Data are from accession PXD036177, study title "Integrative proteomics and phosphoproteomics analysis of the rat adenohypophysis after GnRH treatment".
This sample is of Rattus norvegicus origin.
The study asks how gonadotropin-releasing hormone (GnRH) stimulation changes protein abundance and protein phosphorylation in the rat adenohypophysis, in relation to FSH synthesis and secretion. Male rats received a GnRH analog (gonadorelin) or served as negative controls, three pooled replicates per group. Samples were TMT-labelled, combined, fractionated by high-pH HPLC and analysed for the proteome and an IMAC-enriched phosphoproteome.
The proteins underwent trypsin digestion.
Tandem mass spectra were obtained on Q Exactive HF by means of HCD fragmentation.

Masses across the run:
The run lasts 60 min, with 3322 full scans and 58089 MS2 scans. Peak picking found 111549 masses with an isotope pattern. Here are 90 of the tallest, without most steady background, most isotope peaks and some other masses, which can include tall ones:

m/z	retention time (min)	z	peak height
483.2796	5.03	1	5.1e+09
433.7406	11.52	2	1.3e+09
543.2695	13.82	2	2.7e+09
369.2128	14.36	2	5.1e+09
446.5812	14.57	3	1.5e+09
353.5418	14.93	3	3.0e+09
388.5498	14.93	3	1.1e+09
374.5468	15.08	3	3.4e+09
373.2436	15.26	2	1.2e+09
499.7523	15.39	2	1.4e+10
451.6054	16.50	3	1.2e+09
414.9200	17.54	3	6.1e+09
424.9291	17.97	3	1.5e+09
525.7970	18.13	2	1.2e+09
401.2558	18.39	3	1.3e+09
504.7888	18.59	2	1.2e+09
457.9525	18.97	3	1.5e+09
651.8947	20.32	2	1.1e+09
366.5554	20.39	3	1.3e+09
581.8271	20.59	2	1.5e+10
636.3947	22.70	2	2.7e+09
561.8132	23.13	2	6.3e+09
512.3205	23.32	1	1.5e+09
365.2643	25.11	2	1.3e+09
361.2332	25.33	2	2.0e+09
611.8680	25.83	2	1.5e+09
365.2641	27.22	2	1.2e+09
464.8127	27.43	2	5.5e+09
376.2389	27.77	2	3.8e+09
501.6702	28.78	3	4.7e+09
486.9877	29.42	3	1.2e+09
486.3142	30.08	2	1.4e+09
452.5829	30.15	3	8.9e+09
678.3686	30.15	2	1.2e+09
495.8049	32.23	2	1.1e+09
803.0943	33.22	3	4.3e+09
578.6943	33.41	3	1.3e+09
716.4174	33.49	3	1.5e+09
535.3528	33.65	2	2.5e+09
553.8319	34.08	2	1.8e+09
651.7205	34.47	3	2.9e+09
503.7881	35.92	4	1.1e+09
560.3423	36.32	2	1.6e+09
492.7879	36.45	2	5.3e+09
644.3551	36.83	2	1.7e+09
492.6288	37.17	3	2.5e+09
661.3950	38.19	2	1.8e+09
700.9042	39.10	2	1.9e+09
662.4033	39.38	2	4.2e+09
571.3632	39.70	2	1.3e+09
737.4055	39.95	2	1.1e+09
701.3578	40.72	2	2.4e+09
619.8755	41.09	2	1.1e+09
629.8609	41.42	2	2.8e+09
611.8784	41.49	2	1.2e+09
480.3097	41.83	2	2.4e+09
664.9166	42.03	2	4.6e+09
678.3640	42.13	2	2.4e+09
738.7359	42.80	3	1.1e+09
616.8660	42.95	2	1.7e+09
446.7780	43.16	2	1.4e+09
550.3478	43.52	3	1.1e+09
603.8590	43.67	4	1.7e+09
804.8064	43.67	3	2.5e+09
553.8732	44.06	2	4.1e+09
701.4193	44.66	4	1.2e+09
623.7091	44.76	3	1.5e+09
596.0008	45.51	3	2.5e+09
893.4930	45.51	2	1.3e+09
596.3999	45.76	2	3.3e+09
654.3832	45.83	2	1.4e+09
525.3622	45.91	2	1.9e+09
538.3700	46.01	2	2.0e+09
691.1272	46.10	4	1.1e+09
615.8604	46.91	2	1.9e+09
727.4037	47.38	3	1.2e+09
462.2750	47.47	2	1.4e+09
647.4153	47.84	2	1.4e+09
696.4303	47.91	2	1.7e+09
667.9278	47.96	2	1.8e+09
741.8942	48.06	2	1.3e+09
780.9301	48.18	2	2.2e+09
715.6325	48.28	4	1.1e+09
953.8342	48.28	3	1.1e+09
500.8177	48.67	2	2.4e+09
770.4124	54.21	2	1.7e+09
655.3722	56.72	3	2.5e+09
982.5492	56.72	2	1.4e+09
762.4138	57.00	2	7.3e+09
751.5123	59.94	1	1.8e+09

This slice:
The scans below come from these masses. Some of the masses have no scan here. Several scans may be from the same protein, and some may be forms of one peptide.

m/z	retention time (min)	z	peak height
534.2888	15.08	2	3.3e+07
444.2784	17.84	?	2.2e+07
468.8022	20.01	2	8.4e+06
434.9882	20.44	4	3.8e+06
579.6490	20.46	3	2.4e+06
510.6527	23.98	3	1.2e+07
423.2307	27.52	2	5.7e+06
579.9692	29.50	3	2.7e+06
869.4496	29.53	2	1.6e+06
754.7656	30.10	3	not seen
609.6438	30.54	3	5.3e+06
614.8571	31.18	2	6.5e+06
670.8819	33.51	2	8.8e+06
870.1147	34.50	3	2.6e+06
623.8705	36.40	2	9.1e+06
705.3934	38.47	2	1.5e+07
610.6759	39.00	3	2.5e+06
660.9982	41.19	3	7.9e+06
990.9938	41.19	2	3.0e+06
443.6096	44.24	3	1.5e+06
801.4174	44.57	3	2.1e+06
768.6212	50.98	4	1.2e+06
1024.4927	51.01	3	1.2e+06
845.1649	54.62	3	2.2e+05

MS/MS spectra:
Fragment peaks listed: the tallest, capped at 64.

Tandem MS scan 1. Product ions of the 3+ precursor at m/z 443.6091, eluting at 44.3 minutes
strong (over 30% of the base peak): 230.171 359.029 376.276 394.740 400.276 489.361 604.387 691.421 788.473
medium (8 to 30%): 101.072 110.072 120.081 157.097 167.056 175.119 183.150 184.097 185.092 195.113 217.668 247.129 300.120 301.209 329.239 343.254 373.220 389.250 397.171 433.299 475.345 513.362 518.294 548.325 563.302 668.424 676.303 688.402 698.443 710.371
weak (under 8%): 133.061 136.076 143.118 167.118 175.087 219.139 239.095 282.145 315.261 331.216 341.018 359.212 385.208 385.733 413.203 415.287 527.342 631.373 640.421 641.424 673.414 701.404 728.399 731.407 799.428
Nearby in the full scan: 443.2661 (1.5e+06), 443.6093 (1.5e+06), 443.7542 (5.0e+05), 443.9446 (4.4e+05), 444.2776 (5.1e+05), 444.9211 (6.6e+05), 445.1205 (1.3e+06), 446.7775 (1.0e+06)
Fragment ions:
| m/z | ion |
|---|---|
| 101.072 | immonium Q |
| 175.119 | y1 |
| 230.171 | tag ion |
| 301.209 | b1 |
| 389.250 | y3 |
| 400.276 | b2 |
| 513.362 | b3 |
| 518.294 | y4 |
| 631.373 | y5 |
| 641.424 | b4 |
| 688.402 | y6 |
| 698.443 | b5 |
| 799.428 | y7-NH3 |
Peptide call: [TMT6plex]-AVIQGLETLR (confident)
Protein: Kinesin light chain (Klc2, A0A8I5Y868)

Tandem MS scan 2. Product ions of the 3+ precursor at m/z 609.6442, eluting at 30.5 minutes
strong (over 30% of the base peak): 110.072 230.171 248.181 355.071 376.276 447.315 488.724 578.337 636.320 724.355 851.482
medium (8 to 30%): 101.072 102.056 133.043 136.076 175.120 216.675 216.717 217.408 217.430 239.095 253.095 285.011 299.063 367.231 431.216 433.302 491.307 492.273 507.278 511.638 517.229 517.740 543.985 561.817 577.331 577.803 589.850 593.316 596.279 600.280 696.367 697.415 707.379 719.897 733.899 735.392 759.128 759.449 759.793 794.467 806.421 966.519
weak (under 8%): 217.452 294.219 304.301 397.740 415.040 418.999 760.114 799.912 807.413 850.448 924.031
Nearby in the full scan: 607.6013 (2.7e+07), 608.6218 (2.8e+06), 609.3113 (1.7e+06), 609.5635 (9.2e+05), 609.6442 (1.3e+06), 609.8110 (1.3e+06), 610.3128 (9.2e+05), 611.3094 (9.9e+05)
Fragment ions:
| m/z | ion |
|---|---|
| 110.072 | immonium H |
| 136.076 | immonium Y |
| 230.171 | tag ion |
| 376.276 | y1 |
| 397.740 | y5++ |
| 431.216 | b5++ |
| 447.315 | y2 |
| 488.724 | b6++ |
| 492.273 | b2 |
| 517.229 | b7++ |
| 593.316 | b3 |
| 600.280 | b9-H2O++ |
| 697.415 | y4 |
| 724.355 | b4 |
| 794.467 | y5 |
| 851.482 | y6 |
| 966.519 | y7 |
Peptide call: [TMT6plex]-FDTMHDGPSYAK[TMT6plex] (confident)
Protein: Neurabin-1 (Ppp1r9a, O35867)

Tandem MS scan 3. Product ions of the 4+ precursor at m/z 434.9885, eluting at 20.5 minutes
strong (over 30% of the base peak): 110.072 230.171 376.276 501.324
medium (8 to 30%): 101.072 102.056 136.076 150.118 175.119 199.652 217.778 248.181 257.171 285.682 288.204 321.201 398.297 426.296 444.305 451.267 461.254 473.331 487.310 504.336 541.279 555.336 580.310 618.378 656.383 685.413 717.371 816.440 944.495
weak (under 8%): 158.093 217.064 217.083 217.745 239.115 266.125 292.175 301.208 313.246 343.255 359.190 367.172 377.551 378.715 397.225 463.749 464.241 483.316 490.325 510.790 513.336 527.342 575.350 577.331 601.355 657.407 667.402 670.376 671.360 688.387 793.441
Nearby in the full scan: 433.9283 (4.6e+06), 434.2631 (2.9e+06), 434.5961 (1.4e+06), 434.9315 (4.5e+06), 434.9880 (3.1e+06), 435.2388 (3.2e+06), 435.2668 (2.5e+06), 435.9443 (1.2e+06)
Fragment ions:
| m/z | ion |
|---|---|
| 101.072 | immonium Q |
| 102.056 | immonium E |
| 110.072 | immonium H |
| 136.076 | immonium Y |
| 158.093 | y1-NH3 |
| 175.119 | y1 |
| 230.171 | tag ion |
| 239.115 | int. TH |
| 266.125 | int. HQ |
| 288.204 | y2 |
| 359.190 | y5++ |
| 367.172 | int. THQ |
| 397.225 | b5++ |
| 398.297 | a2 |
| 426.296 | b2 |
| 451.267 | y3 |
| 461.254 | b6++ |
| 463.749 | y7-H2O++ |
| 464.241 | y7-NH3++ |
| 510.790 | b7++ |
| 527.342 | a3 |
| 541.279 | y8++ |
| 555.336 | b3 |
| 580.310 | y4 |
| 656.383 | b4 |
| 717.371 | y5 |
| 793.441 | b5 |
| 816.440 | y6 |
| 944.495 | y7 |
Peptide call: [TMT6plex]-PVETHQVHEYLR (confident)
Protein: a variant or close relative of Serine/threonine-protein phosphatase 2A 55 kDa regulatory subunit B alpha isoform (Ppp2r2a, P36876)

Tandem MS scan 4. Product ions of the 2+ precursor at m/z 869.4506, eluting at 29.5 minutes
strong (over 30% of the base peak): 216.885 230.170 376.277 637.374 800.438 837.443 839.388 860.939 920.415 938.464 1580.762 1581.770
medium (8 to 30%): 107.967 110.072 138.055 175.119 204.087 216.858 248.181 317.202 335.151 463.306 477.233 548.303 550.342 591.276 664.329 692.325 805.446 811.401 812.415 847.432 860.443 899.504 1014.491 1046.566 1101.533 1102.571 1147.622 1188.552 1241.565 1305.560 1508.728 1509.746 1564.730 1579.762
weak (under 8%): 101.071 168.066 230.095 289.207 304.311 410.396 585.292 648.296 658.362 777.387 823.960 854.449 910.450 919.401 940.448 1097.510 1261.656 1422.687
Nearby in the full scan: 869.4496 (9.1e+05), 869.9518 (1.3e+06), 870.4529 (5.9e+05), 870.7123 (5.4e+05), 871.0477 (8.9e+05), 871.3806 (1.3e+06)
Fragment ions:
| m/z | ion |
|---|---|
| 230.170 | tag ion |
| 289.207 | a1 |
| 317.202 | b1 |
| 376.277 | y1 |
| 463.306 | y2 |
| 477.233 | b2 |
| 550.342 | y3 |
| 591.276 | b3 |
| 637.374 | y4 |
| 664.329 | a4 |
| 692.325 | b4 |
| 800.438 | y5 |
| 811.401 | a5 |
| 839.388 | b5 |
| 860.443 | parent-H2O++ |
| 860.939 | parent-NH3++ |
| 899.504 | y6 |
| 938.464 | b6 |
| 1046.566 | y7 |
| 1101.533 | b7 |
| 1147.622 | y8 |
| 1188.552 | b8 |
| 1261.656 | y9 |
Peptide call: [TMT6plex]-SC[Carbamidomethyl]NTFVYSSSK[TMT6plex] (confident)
Protein: Serine/threonine-protein phosphatase 2A 55 kDa regulatory subunit B alpha isoform (Ppp2r2a, P36876)

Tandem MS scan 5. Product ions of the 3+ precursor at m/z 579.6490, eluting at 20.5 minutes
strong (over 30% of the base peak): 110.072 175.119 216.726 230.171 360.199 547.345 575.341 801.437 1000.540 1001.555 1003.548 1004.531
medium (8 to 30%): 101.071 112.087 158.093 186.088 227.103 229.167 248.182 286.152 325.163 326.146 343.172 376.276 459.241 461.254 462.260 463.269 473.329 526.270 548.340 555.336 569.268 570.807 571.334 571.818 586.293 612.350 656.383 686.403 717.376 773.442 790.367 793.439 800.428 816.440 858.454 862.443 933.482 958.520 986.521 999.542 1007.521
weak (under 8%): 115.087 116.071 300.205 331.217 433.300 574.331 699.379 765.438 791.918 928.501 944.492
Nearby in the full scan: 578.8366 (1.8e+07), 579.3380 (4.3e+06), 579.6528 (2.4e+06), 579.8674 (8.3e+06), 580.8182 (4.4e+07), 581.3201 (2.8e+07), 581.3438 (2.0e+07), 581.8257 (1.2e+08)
Same neutral mass as scan 3, in a different charge state and at about the same time. Recurring here: scan 3's b3, b4, b5, b6++, y1, y5, y6 and y7.
Fragment ions:
| m/z | ion |
|---|---|
| 101.071 | immonium Q |
| 110.072 | immonium H |
| 112.087 | immonium R-NH3 |
| 158.093 | y1-NH3 |
| 175.119 | y1 |
| 230.171 | tag ion |
| 461.254 | b6++ |
| 555.336 | b3 |
| 570.807 | b8-NH3++ |
| 656.383 | b4 |
| 717.376 | y5 |
| 793.439 | b5 |
| 816.440 | y6 |
| 944.492 | y7 |
| 1003.548 | b7-NH3 |
Peptide call: [TMT6plex]-PVETHQVHEYLR (confident)
Protein: a variant or close relative of Serine/threonine-protein phosphatase 2A 55 kDa regulatory subunit B alpha isoform (Ppp2r2a, P36876)

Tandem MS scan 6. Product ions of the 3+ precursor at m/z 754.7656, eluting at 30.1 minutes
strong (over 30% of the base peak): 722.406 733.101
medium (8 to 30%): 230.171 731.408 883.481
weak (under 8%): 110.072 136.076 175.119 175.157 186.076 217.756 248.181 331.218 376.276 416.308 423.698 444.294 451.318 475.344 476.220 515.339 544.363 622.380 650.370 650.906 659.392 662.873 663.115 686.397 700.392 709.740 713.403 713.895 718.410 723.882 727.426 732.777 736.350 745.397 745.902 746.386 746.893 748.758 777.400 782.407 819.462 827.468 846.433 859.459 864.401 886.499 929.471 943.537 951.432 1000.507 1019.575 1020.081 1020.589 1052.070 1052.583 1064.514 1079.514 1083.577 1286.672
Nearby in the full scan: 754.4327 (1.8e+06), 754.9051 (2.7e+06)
Fragment ions:
| m/z | ion |
|---|---|
| 230.171 | tag ion |
| 376.276 | y1 |
| 451.318 | y4++ |
| 544.363 | y3 |
| 650.906 | y8++ |
| 733.101 | parent-CH4SO+++ |
| 748.758 | parent-NH3+++ |
| 859.459 | b11++ |
| 886.499 | y12++ |
Peptide call: [TMT6plex]-M[Oxidation]LENVEVNGEK[TMT6plex]PAK[TMT6plex] isolated at M+1 (tentative)
Protein: Peptidyl-prolyl cis-trans isomerase D (Ppid, Q6DGG0), if the peptide is right

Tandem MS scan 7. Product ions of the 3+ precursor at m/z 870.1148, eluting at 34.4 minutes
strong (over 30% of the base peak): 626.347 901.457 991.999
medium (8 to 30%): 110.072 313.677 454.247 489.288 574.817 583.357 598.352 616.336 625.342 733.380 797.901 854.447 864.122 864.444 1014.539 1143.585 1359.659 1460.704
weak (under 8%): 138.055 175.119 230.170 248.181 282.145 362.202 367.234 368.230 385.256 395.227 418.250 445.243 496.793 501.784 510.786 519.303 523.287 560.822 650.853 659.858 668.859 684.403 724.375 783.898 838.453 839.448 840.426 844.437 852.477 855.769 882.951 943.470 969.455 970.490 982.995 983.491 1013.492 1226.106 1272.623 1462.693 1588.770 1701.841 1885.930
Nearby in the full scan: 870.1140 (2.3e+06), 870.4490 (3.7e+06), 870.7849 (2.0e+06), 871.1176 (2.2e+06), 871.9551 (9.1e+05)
Fragment ions:
| m/z | ion |
|---|---|
| 110.072 | immonium H |
| 175.119 | y1 |
| 230.170 | tag ion |
| 282.145 | int. PPS |
| 313.677 | b4++ |
| 362.202 | b5++ |
| 368.230 | y3-NH3 |
| 385.256 | y3 |
| 395.227 | int. PPSL |
| 418.250 | b2 |
| 445.243 | b7-H2O++ |
| 454.247 | b7++ |
| 489.288 | b3 |
| 501.784 | b8-H2O++ |
| 510.786 | b8++ |
| 523.287 | int. PPSLQ |
| 574.817 | b9++ |
| 583.357 | y5 |
| 598.352 | a4 |
| 616.336 | b10-H2O++ |
| 625.342 | b10++ |
| 626.347 | b4 |
| 659.858 | b11-H2O++ |
| 668.859 | b11++ |
| 684.403 | y6 |
| 724.375 | b12-H2O++ |
| 733.380 | b12++ |
| 797.901 | b13++ |
| 844.437 | y7 |
| 854.447 | b14++ |
| 864.444 | parent-NH3+++ |
| 882.951 | b15++ |
| 901.457 | y8 |
| 943.470 | y17++ |
| 982.995 | y18-H2O++ |
| 983.491 | y18-NH3++ |
| 991.999 | y18++ |
| 1013.492 | b17++ |
| 1014.539 | y9 |
| 1143.585 | y10 |
| 1272.623 | y11 |
| 1359.659 | y12 |
| 1460.704 | y13 |
| 1588.770 | y14 |
| 1701.841 | y15 |
| 1885.930 | y17 |
Peptide call: [TMT6plex]-STAHPPSLQTSEELGC[Carbamidomethyl]TPTPLR (confident)
Protein: HBS1-like protein (Hbs1l, Q6AXM7)

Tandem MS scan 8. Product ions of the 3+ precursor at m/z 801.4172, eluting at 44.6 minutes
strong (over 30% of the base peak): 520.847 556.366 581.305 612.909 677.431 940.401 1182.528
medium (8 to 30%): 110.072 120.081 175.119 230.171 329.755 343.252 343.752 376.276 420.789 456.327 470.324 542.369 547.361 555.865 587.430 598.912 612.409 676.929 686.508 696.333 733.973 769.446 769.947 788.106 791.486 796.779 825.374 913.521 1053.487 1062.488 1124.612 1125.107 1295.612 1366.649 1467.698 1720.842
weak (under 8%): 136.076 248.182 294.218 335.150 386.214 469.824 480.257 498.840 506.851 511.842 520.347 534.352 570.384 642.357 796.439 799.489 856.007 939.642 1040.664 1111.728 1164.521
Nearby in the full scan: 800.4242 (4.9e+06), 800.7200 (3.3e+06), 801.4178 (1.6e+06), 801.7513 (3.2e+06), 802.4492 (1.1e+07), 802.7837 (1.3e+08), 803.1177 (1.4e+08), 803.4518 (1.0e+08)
Fragment ions:
| m/z | ion |
|---|---|
| 110.072 | immonium H |
| 136.076 | immonium Y |
| 175.119 | y1 |
| 230.171 | tag ion |
| 343.252 | b1 |
| 799.489 | b5 |
| 1062.488 | y8 |
| 1182.528 | y9-NH3 |
Peptide call: [TMT6plex]-LQNTLIQYHSIEEDQWR (fairly confident)
Protein: StAR-related lipid transfer protein 4 (Stard4, D3Z9I9)

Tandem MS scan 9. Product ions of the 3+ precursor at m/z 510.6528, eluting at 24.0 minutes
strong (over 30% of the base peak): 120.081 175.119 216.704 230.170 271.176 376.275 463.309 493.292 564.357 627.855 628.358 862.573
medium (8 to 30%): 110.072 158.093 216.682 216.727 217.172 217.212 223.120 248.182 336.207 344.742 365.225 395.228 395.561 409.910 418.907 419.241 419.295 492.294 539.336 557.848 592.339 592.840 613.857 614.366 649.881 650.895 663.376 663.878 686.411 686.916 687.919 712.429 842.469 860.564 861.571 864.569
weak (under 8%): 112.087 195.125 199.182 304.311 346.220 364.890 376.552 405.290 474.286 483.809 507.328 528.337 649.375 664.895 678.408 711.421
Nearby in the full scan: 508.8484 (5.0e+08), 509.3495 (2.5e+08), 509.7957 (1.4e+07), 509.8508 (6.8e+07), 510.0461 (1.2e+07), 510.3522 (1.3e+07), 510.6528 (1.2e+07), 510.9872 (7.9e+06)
Fragment ions:
| m/z | ion |
|---|---|
| 112.087 | immonium R-NH3 |
| 158.093 | y1-NH3 |
| 175.119 | y1 |
| 230.170 | tag ion |
| 344.742 | b2++ |
| 507.328 | b5++ |
| 557.848 | b6++ |
| 678.408 | b8++ |
| 842.469 | y7 |
Peptide call: [TMT6plex]-TK[TMT6plex]PEVTLQR (doubtful)
Protein: Mitochondrial nucleoid associated protein 1 (Mtnap1, A0A8I6ADE6), if the peptide is right

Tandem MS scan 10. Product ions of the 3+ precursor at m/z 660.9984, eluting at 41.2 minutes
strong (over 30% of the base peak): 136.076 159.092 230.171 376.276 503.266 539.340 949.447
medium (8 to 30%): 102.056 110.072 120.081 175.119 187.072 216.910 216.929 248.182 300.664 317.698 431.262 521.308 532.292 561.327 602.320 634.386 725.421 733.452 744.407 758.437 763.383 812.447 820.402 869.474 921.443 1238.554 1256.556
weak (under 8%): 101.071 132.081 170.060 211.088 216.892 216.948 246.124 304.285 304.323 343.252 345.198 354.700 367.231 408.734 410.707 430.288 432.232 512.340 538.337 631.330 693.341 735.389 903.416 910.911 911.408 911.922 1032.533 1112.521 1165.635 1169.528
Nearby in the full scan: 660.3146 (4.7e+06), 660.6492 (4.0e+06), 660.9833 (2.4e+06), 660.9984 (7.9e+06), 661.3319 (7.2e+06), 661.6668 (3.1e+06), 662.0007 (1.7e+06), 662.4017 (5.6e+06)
Fragment ions:
| m/z | ion |
|---|---|
| 102.056 | immonium E |
| 136.076 | immonium Y |
| 159.092 | immonium W |
| 187.072 | int. GE |
| 230.171 | tag ion |
| 345.198 | b1 |
| 354.700 | y3-NH3++ |
| 376.276 | y1 |
| 432.232 | b2 |
| 503.266 | b3 |
| 539.340 | y2 |
| 725.421 | y3 |
| 735.389 | a5 |
| 763.383 | b5 |
| 812.447 | y4 |
| 820.402 | b6 |
| 869.474 | y5 |
| 949.447 | b7 |
| 1032.533 | y6 |
| 1112.521 | b8 |
| 1169.528 | b9 |
| 1238.554 | b10-H2O |
| 1256.556 | b10 |
Peptide call: [TMT6plex]-DSAPYGEYGSWYK[TMT6plex] (confident)
Protein: Kinesin light chain (Klc2, A0A8I5Y868)

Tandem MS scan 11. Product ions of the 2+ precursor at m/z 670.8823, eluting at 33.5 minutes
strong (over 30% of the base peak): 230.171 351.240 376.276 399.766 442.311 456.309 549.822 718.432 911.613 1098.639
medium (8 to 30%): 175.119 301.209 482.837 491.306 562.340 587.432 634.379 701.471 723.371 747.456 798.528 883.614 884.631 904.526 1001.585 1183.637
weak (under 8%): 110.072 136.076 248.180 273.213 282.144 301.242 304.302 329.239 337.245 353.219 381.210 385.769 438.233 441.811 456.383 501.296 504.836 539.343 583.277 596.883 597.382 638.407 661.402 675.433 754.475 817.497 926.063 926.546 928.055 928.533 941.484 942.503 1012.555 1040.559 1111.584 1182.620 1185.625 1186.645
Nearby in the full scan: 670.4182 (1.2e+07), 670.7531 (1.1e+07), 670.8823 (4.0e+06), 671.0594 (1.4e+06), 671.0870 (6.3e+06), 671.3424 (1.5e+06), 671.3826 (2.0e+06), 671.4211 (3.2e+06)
Fragment ions:
| m/z | ion |
|---|---|
| 136.076 | immonium Y |
| 175.119 | y1 |
| 230.171 | tag ion |
| 273.213 | a1 |
| 301.209 | b1 |
| 634.379 | b4 |
| 747.456 | b5 |
| 941.484 | y7 |
| 1040.559 | y8 |
Peptide call: [TMT6plex]-AVYALYQQR (fairly confident)
Protein: Testis expressed gene 10 (Predicted) (Tex10, A6KJF4)
Further peaks fit a co-eluting peptide: [TMT6plex]-K[TMT6plex]NPLPPSVGVADK[TMT6plex] (3+), giving y1 376.276, y2 491.306, y3 562.340, b2 701.471, y5 718.432, b3 798.528, y6 817.497, b4 911.613, y8 1001.585, y9 1098.639

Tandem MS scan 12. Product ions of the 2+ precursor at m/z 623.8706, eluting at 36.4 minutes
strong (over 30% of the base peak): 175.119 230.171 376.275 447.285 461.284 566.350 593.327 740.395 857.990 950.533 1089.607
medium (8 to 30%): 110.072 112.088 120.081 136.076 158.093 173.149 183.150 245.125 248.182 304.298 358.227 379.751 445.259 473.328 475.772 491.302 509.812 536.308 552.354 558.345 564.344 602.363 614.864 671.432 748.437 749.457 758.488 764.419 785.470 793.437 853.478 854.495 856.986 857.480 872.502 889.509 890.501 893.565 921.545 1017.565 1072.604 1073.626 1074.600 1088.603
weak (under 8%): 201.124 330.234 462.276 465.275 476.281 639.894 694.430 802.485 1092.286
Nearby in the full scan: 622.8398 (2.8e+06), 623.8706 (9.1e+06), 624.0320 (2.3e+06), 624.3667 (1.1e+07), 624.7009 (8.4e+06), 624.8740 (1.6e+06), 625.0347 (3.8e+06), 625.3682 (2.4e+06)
Fragment ions:
| m/z | ion |
|---|---|
| 112.088 | immonium R-NH3 |
| 158.093 | y1-NH3 |
| 175.119 | y1 |
| 230.171 | tag ion |
| 245.125 | y2-NH3 |
| 330.234 | a1 |
| 358.227 | b1 |
| 445.259 | b2 |
| 558.345 | b3 |
| 614.864 | parent-H2O++ |
| 671.432 | b4 |
| 785.470 | b5 |
| 802.485 | y7 |
| 854.495 | b6-H2O |
| 872.502 | b6 |
| 889.509 | y8 |
| 1072.604 | b8 |
Peptide call: [TMT6plex]-QSILNSLSR (confident)
Protein: RNA cytidine acetyltransferase (Nat10, A6HNS0)
Further peaks fit a co-eluting peptide: [TMT6plex]-K[TMT6plex]GNYPLFGC[Carbamidomethyl]K[TMT6plex] (3+), giving y1 376.275, y2 536.308, y3 593.327, y4 740.395, b3 758.488, y5 853.478, y6 950.533

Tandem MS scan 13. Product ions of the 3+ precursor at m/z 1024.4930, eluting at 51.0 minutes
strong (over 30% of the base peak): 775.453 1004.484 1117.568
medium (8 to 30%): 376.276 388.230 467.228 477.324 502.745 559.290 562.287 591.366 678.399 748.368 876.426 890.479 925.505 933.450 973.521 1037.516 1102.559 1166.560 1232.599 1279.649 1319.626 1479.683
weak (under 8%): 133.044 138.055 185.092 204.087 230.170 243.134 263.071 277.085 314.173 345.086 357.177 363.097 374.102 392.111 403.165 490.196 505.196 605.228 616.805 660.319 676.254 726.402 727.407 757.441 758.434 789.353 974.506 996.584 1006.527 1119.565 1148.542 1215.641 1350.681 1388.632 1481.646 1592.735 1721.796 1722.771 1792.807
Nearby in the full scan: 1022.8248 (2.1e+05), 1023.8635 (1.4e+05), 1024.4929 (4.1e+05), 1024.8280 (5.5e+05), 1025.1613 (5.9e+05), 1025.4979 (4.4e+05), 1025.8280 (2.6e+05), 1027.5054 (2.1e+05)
Fragment ions:
| m/z | ion |
|---|---|
| 133.044 | immonium C(cam) |
| 185.092 | int. PS |
| 230.170 | tag ion |
| 243.134 | int. LE |
| 263.071 | int. M[Oxidation]D |
| 277.085 | int. EM[Oxidation] |
| 314.173 | int. LEA |
| 345.086 | int. DSC[Carbamidomethyl]-H2O |
| 357.177 | int. GAID |
| 363.097 | int. DSC[Carbamidomethyl] |
| 374.102 | int. EM[Oxidation]D-H2O |
| 376.276 | y1 |
| 388.230 | y5++ |
| 392.111 | int. EM[Oxidation]D |
| 403.165 | int. C[Carbamidomethyl]LE |
| 477.324 | y2 |
| 490.196 | int. SC[Carbamidomethyl]LE |
| 505.196 | int. LEM[Oxidation]D |
| 562.287 | b3 |
| 591.366 | y3 |
| 678.399 | y4 |
| 748.368 | b4 |
| 757.441 | y5-H2O |
| 758.434 | y5-NH3 |
| 775.453 | y5 |
| 876.426 | b5 |
| 890.479 | y6 |
| 933.450 | b6 |
| 973.521 | y7-CH4SO |
| 1004.484 | b7 |
| 1037.516 | y7 |
| 1102.559 | y8-CH4SO |
| 1117.568 | b8 |
| 1148.542 | y8-H2O |
| 1166.560 | y8 |
| 1215.641 | y9-CH4SO |
| 1232.599 | b9 |
| 1279.649 | y9 |
| 1319.626 | b10 |
| 1350.681 | y10 |
| 1592.735 | b12 |
| 1721.796 | b13 |
| 1792.807 | b14 |
Peptide call: [TMT6plex]-MSNWQGAIDSC[Carbamidomethyl]LEALEM[Oxidation]DPSNTK[TMT6plex] (confident)
Protein: Peptidyl-prolyl cis-trans isomerase D (Ppid, Q6DGG0)

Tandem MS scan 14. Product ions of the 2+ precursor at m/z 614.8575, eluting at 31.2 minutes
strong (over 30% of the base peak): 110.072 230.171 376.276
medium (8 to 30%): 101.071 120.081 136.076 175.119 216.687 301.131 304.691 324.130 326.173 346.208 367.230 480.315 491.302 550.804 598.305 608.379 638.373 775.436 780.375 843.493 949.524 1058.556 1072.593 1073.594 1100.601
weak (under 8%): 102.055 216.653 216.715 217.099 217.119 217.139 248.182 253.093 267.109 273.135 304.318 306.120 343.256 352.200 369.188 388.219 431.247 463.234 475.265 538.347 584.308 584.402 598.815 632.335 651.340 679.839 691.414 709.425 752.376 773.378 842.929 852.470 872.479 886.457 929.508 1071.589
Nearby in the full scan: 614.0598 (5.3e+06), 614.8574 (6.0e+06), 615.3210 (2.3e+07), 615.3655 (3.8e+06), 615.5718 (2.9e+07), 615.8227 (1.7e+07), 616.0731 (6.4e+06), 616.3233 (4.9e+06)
Fragment ions:
| m/z | ion |
|---|---|
| 101.071 | immonium Q |
| 175.119 | y1 |
| 230.171 | tag ion |
| 343.256 | b1 |
| 369.188 | y3-NH3 |
| 584.402 | b3 |
| 773.378 | y6 |
| 843.493 | b5 |
| 886.457 | y7 |
Peptide call: [TMT6plex]-LIQMQPNR (fairly confident)
Protein: Testis expressed gene 10 (Predicted) (Tex10, A6KJF4)
Further peaks fit a co-eluting peptide: [TMT6plex]-HLQTYGEHYPLDHFDK[TMT6plex] (4+), giving y1 376.276, b2 480.315, y2 491.302, y3 638.373, b4 709.425, y4 775.436, b6 929.508, b7 1058.556, y7 1100.601

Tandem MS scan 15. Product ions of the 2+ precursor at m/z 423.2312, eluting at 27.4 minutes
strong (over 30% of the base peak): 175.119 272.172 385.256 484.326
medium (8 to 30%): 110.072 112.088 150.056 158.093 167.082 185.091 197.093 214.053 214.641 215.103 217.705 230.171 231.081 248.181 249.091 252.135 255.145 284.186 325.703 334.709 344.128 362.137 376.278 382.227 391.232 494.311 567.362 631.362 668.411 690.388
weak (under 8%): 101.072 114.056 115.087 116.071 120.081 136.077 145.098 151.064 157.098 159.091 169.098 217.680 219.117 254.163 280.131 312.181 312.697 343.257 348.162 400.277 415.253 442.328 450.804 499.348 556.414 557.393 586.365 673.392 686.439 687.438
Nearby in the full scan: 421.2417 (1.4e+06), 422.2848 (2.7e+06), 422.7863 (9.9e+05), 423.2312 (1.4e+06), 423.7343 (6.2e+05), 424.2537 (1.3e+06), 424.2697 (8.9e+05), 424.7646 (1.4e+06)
Fragment ions:
| m/z | ion |
|---|---|
| 112.088 | immonium R-NH3 |
| 114.056 | b1 |
| 158.093 | y1-NH3 |
| 175.119 | y1 |
| 197.093 | b2-H2O |
| 215.103 | b2 |
| 231.081 | int. TM[Oxidation]-H2O |
| 249.091 | int. TM[Oxidation] |
| 254.163 | y2-H2O |
| 255.145 | y2-NH3 |
| 272.172 | y2 |
| 344.128 | b3-H2O |
| 348.162 | int. TM[Oxidation]V |
| 362.137 | b3 |
| 385.256 | y3 |
| 391.232 | parent-CH4SO++ |
| 484.326 | y4 |
| 567.362 | y5-CH4SO |
| 631.362 | y5 |
| 668.411 | y6-CH4SO |
Peptide call: [Acetyl]-ATM[Oxidation]VLPR (confident)
Protein: Kinesin light chain (Klc2, A0A8I5Y868)

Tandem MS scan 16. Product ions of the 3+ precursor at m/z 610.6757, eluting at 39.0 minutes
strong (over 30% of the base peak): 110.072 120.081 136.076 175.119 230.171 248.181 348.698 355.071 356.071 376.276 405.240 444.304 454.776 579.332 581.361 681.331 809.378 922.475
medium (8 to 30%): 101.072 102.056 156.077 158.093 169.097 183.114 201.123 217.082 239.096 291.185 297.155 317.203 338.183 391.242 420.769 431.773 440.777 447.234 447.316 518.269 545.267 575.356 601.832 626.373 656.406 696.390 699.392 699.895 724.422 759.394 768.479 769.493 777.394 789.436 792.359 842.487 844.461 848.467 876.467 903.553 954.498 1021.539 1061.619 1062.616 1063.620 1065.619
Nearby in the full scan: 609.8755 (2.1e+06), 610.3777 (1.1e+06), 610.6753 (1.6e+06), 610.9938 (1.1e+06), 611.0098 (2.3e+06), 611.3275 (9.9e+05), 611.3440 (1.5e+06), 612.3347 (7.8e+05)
Fragment ions:
| m/z | ion |
|---|---|
| 101.072 | immonium Q |
| 110.072 | immonium H |
| 136.076 | immonium Y |
| 158.093 | y1-NH3 |
| 175.119 | y1 |
| 230.171 | tag ion |
| 291.185 | b3++ |
| 348.698 | b4++ |
| 405.240 | b5++ |
| 444.304 | b2 |
| 447.234 | y4 |
| 454.776 | b6++ |
| 518.269 | y5 |
| 581.361 | b3 |
| 681.331 | y6 |
| 696.390 | b4 |
| 792.359 | y7-NH3 |
| 922.475 | y8 |
| 1021.539 | y9 |
Peptide call: [TMT6plex]-TLHN[Deamidated]LVIQYASQGR (confident)
Protein: Kinesin light chain (Klc2, A0A8I5Y868) (or a close relative)

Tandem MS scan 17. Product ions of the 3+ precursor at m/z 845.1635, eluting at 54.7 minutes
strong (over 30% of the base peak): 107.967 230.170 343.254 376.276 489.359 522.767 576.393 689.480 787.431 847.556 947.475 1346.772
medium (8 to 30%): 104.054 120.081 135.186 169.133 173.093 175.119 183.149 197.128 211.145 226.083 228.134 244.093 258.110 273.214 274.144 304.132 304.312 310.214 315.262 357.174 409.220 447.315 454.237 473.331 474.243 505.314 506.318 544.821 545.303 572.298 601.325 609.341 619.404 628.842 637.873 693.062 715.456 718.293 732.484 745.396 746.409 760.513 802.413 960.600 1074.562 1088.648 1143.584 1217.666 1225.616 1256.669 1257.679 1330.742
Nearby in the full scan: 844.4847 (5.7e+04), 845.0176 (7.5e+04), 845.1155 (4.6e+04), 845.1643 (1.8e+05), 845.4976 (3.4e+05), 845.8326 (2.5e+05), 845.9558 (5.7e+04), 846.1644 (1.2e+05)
Fragment ions:
| m/z | ion |
|---|---|
| 230.170 | tag ion |
| 357.174 | int. ELN |
| 376.276 | y1 |
| 489.359 | y2 |
| 506.318 | b2 |
| 576.393 | y3 |
| 619.404 | b3 |
| 689.480 | y4 |
| 732.484 | b4 |
| 760.513 | y5 |
| 847.556 | y6 |
| 1088.648 | b7 |
| 1217.666 | b8 |
| 1330.742 | b9 |
Peptide call: [TMT6plex]-YLLLNNQELNELSAISLK[TMT6plex] (confident)
Protein: Transient receptor potential cation channel, subfamily C, member 4 associated protein (Trpc4ap, A6KI52)

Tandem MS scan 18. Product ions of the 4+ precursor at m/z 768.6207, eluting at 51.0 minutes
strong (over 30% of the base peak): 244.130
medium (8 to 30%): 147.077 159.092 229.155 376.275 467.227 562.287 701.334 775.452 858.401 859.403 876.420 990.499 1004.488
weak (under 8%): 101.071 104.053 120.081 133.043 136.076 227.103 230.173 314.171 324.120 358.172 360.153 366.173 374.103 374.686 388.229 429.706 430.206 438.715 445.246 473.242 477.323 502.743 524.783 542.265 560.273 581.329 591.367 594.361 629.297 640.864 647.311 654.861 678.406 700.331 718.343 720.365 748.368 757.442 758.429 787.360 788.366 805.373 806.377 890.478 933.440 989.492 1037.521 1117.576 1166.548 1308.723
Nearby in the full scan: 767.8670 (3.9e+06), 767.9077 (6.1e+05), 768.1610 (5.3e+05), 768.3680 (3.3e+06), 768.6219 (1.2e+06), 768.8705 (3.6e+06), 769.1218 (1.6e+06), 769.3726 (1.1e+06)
The same neutral mass as scan 13, in a different charge state and at about the same time. The peaks in common include scan 13's y2, y3, y4, y5, y5++, y6, y7 and y8.
Fragment ions:
| m/z | ion |
|---|---|
| 101.071 | immonium Q |
| 104.053 | immonium M |
| 133.043 | immonium C(cam) |
| 159.092 | immonium W |
| 314.171 | int. LEA |
| 376.275 | y1 |
| 388.229 | y5++ |
| 477.323 | y2 |
| 562.287 | b3 |
| 591.367 | y3 |
| 678.406 | y4 |
| 748.368 | b4 |
| 757.442 | y5-H2O |
| 758.429 | y5-NH3 |
| 775.452 | y5 |
| 858.401 | b5-H2O |
| 859.403 | b5-NH3 |
| 876.420 | b5 |
| 890.478 | y6 |
| 933.440 | b6 |
| 1004.488 | b7 |
| 1037.521 | y7 |
| 1117.576 | b8 |
| 1166.548 | y8 |
Peptide call: [TMT6plex]-MSNWQGAIDSC[Carbamidomethyl]LEALEM[Oxidation]DPSNTK[TMT6plex] (confident)
Protein: Peptidyl-prolyl cis-trans isomerase D (Ppid, Q6DGG0)

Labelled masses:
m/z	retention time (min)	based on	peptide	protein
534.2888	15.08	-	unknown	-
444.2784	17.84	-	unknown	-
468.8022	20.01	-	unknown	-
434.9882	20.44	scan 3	[TMT6plex]-PVETHQVHEYLR	a variant or close relative of Ppp2r2a
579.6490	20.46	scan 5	[TMT6plex]-PVETHQVHEYLR	a variant or close relative of Ppp2r2a
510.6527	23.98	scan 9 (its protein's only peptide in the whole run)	[TMT6plex]-TK[TMT6plex]PEVTLQR (only a guess)	Mtnap1, if the peptide is right (rests on one peptide)
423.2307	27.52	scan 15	[Acetyl]-ATM[Oxidation]VLPR	Klc2
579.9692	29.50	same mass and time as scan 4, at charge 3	[TMT6plex]-SC[Carbamidomethyl]NTFVYSSSK[TMT6plex]	Ppp2r2a
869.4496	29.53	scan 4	[TMT6plex]-SC[Carbamidomethyl]NTFVYSSSK[TMT6plex]	Ppp2r2a
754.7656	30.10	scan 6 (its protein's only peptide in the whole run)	[TMT6plex]-M[Oxidation]LENVEVNGEK[TMT6plex]PAK[TMT6plex] isolated at M+1 (only a guess)	Ppid, if the peptide is right (rests on one peptide)
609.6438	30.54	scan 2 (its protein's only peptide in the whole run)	[TMT6plex]-FDTMHDGPSYAK[TMT6plex]	Ppp1r9a (rests on one peptide)
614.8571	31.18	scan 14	[TMT6plex]-LIQMQPNR	Tex10
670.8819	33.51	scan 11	[TMT6plex]-AVYALYQQR	Tex10
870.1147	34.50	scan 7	[TMT6plex]-STAHPPSLQTSEELGC[Carbamidomethyl]TPTPLR	Hbs1l
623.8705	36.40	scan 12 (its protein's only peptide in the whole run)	[TMT6plex]-QSILNSLSR	Nat10 (rests on one peptide)
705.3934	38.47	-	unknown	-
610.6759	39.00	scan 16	[TMT6plex]-TLHN[Deamidated]LVIQYASQGR	Klc2 (or a close relative)
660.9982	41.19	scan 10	[TMT6plex]-DSAPYGEYGSWYK[TMT6plex]	Klc2
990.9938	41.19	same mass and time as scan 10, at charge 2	[TMT6plex]-DSAPYGEYGSWYK[TMT6plex]	Klc2
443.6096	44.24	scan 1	[TMT6plex]-AVIQGLETLR	Klc2
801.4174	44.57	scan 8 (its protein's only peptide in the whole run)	[TMT6plex]-LQNTLIQYHSIEEDQWR	Stard4 (rests on one peptide)
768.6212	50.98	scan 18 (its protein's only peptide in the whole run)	[TMT6plex]-MSNWQGAIDSC[Carbamidomethyl]LEALEM[Oxidation]DPSNTK[TMT6plex]	Ppid (rests on one peptide)
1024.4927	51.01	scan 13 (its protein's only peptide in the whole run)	[TMT6plex]-MSNWQGAIDSC[Carbamidomethyl]LEALEM[Oxidation]DPSNTK[TMT6plex]	Ppid (rests on one peptide)
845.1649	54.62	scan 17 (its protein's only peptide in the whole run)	[TMT6plex]-YLLLNNQELNELSAISLK[TMT6plex]	Trpc4ap (rests on one peptide)

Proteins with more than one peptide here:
- Scans 1, 10, 15 and 16: 4 peptides of Kinesin light chain (Klc2, A0A8I5Y868). These scans cover residues 72-78, 93-102, 270-283 and 497-509 of its 692 residues. 1 of the peptides could also come from a close relative.
- Scans 3, 4 and 5: 2 peptides of Serine/threonine-protein phosphatase 2A 55 kDa regulatory subunit B alpha isoform (Ppp2r2a, P36876) or of its close relatives.
- Scans 11 and 14: 2 peptides of Testis expressed gene 10 (Predicted) (Tex10, A6KJF4). These scans cover residues 489-496 and 505-513 of its 929 residues.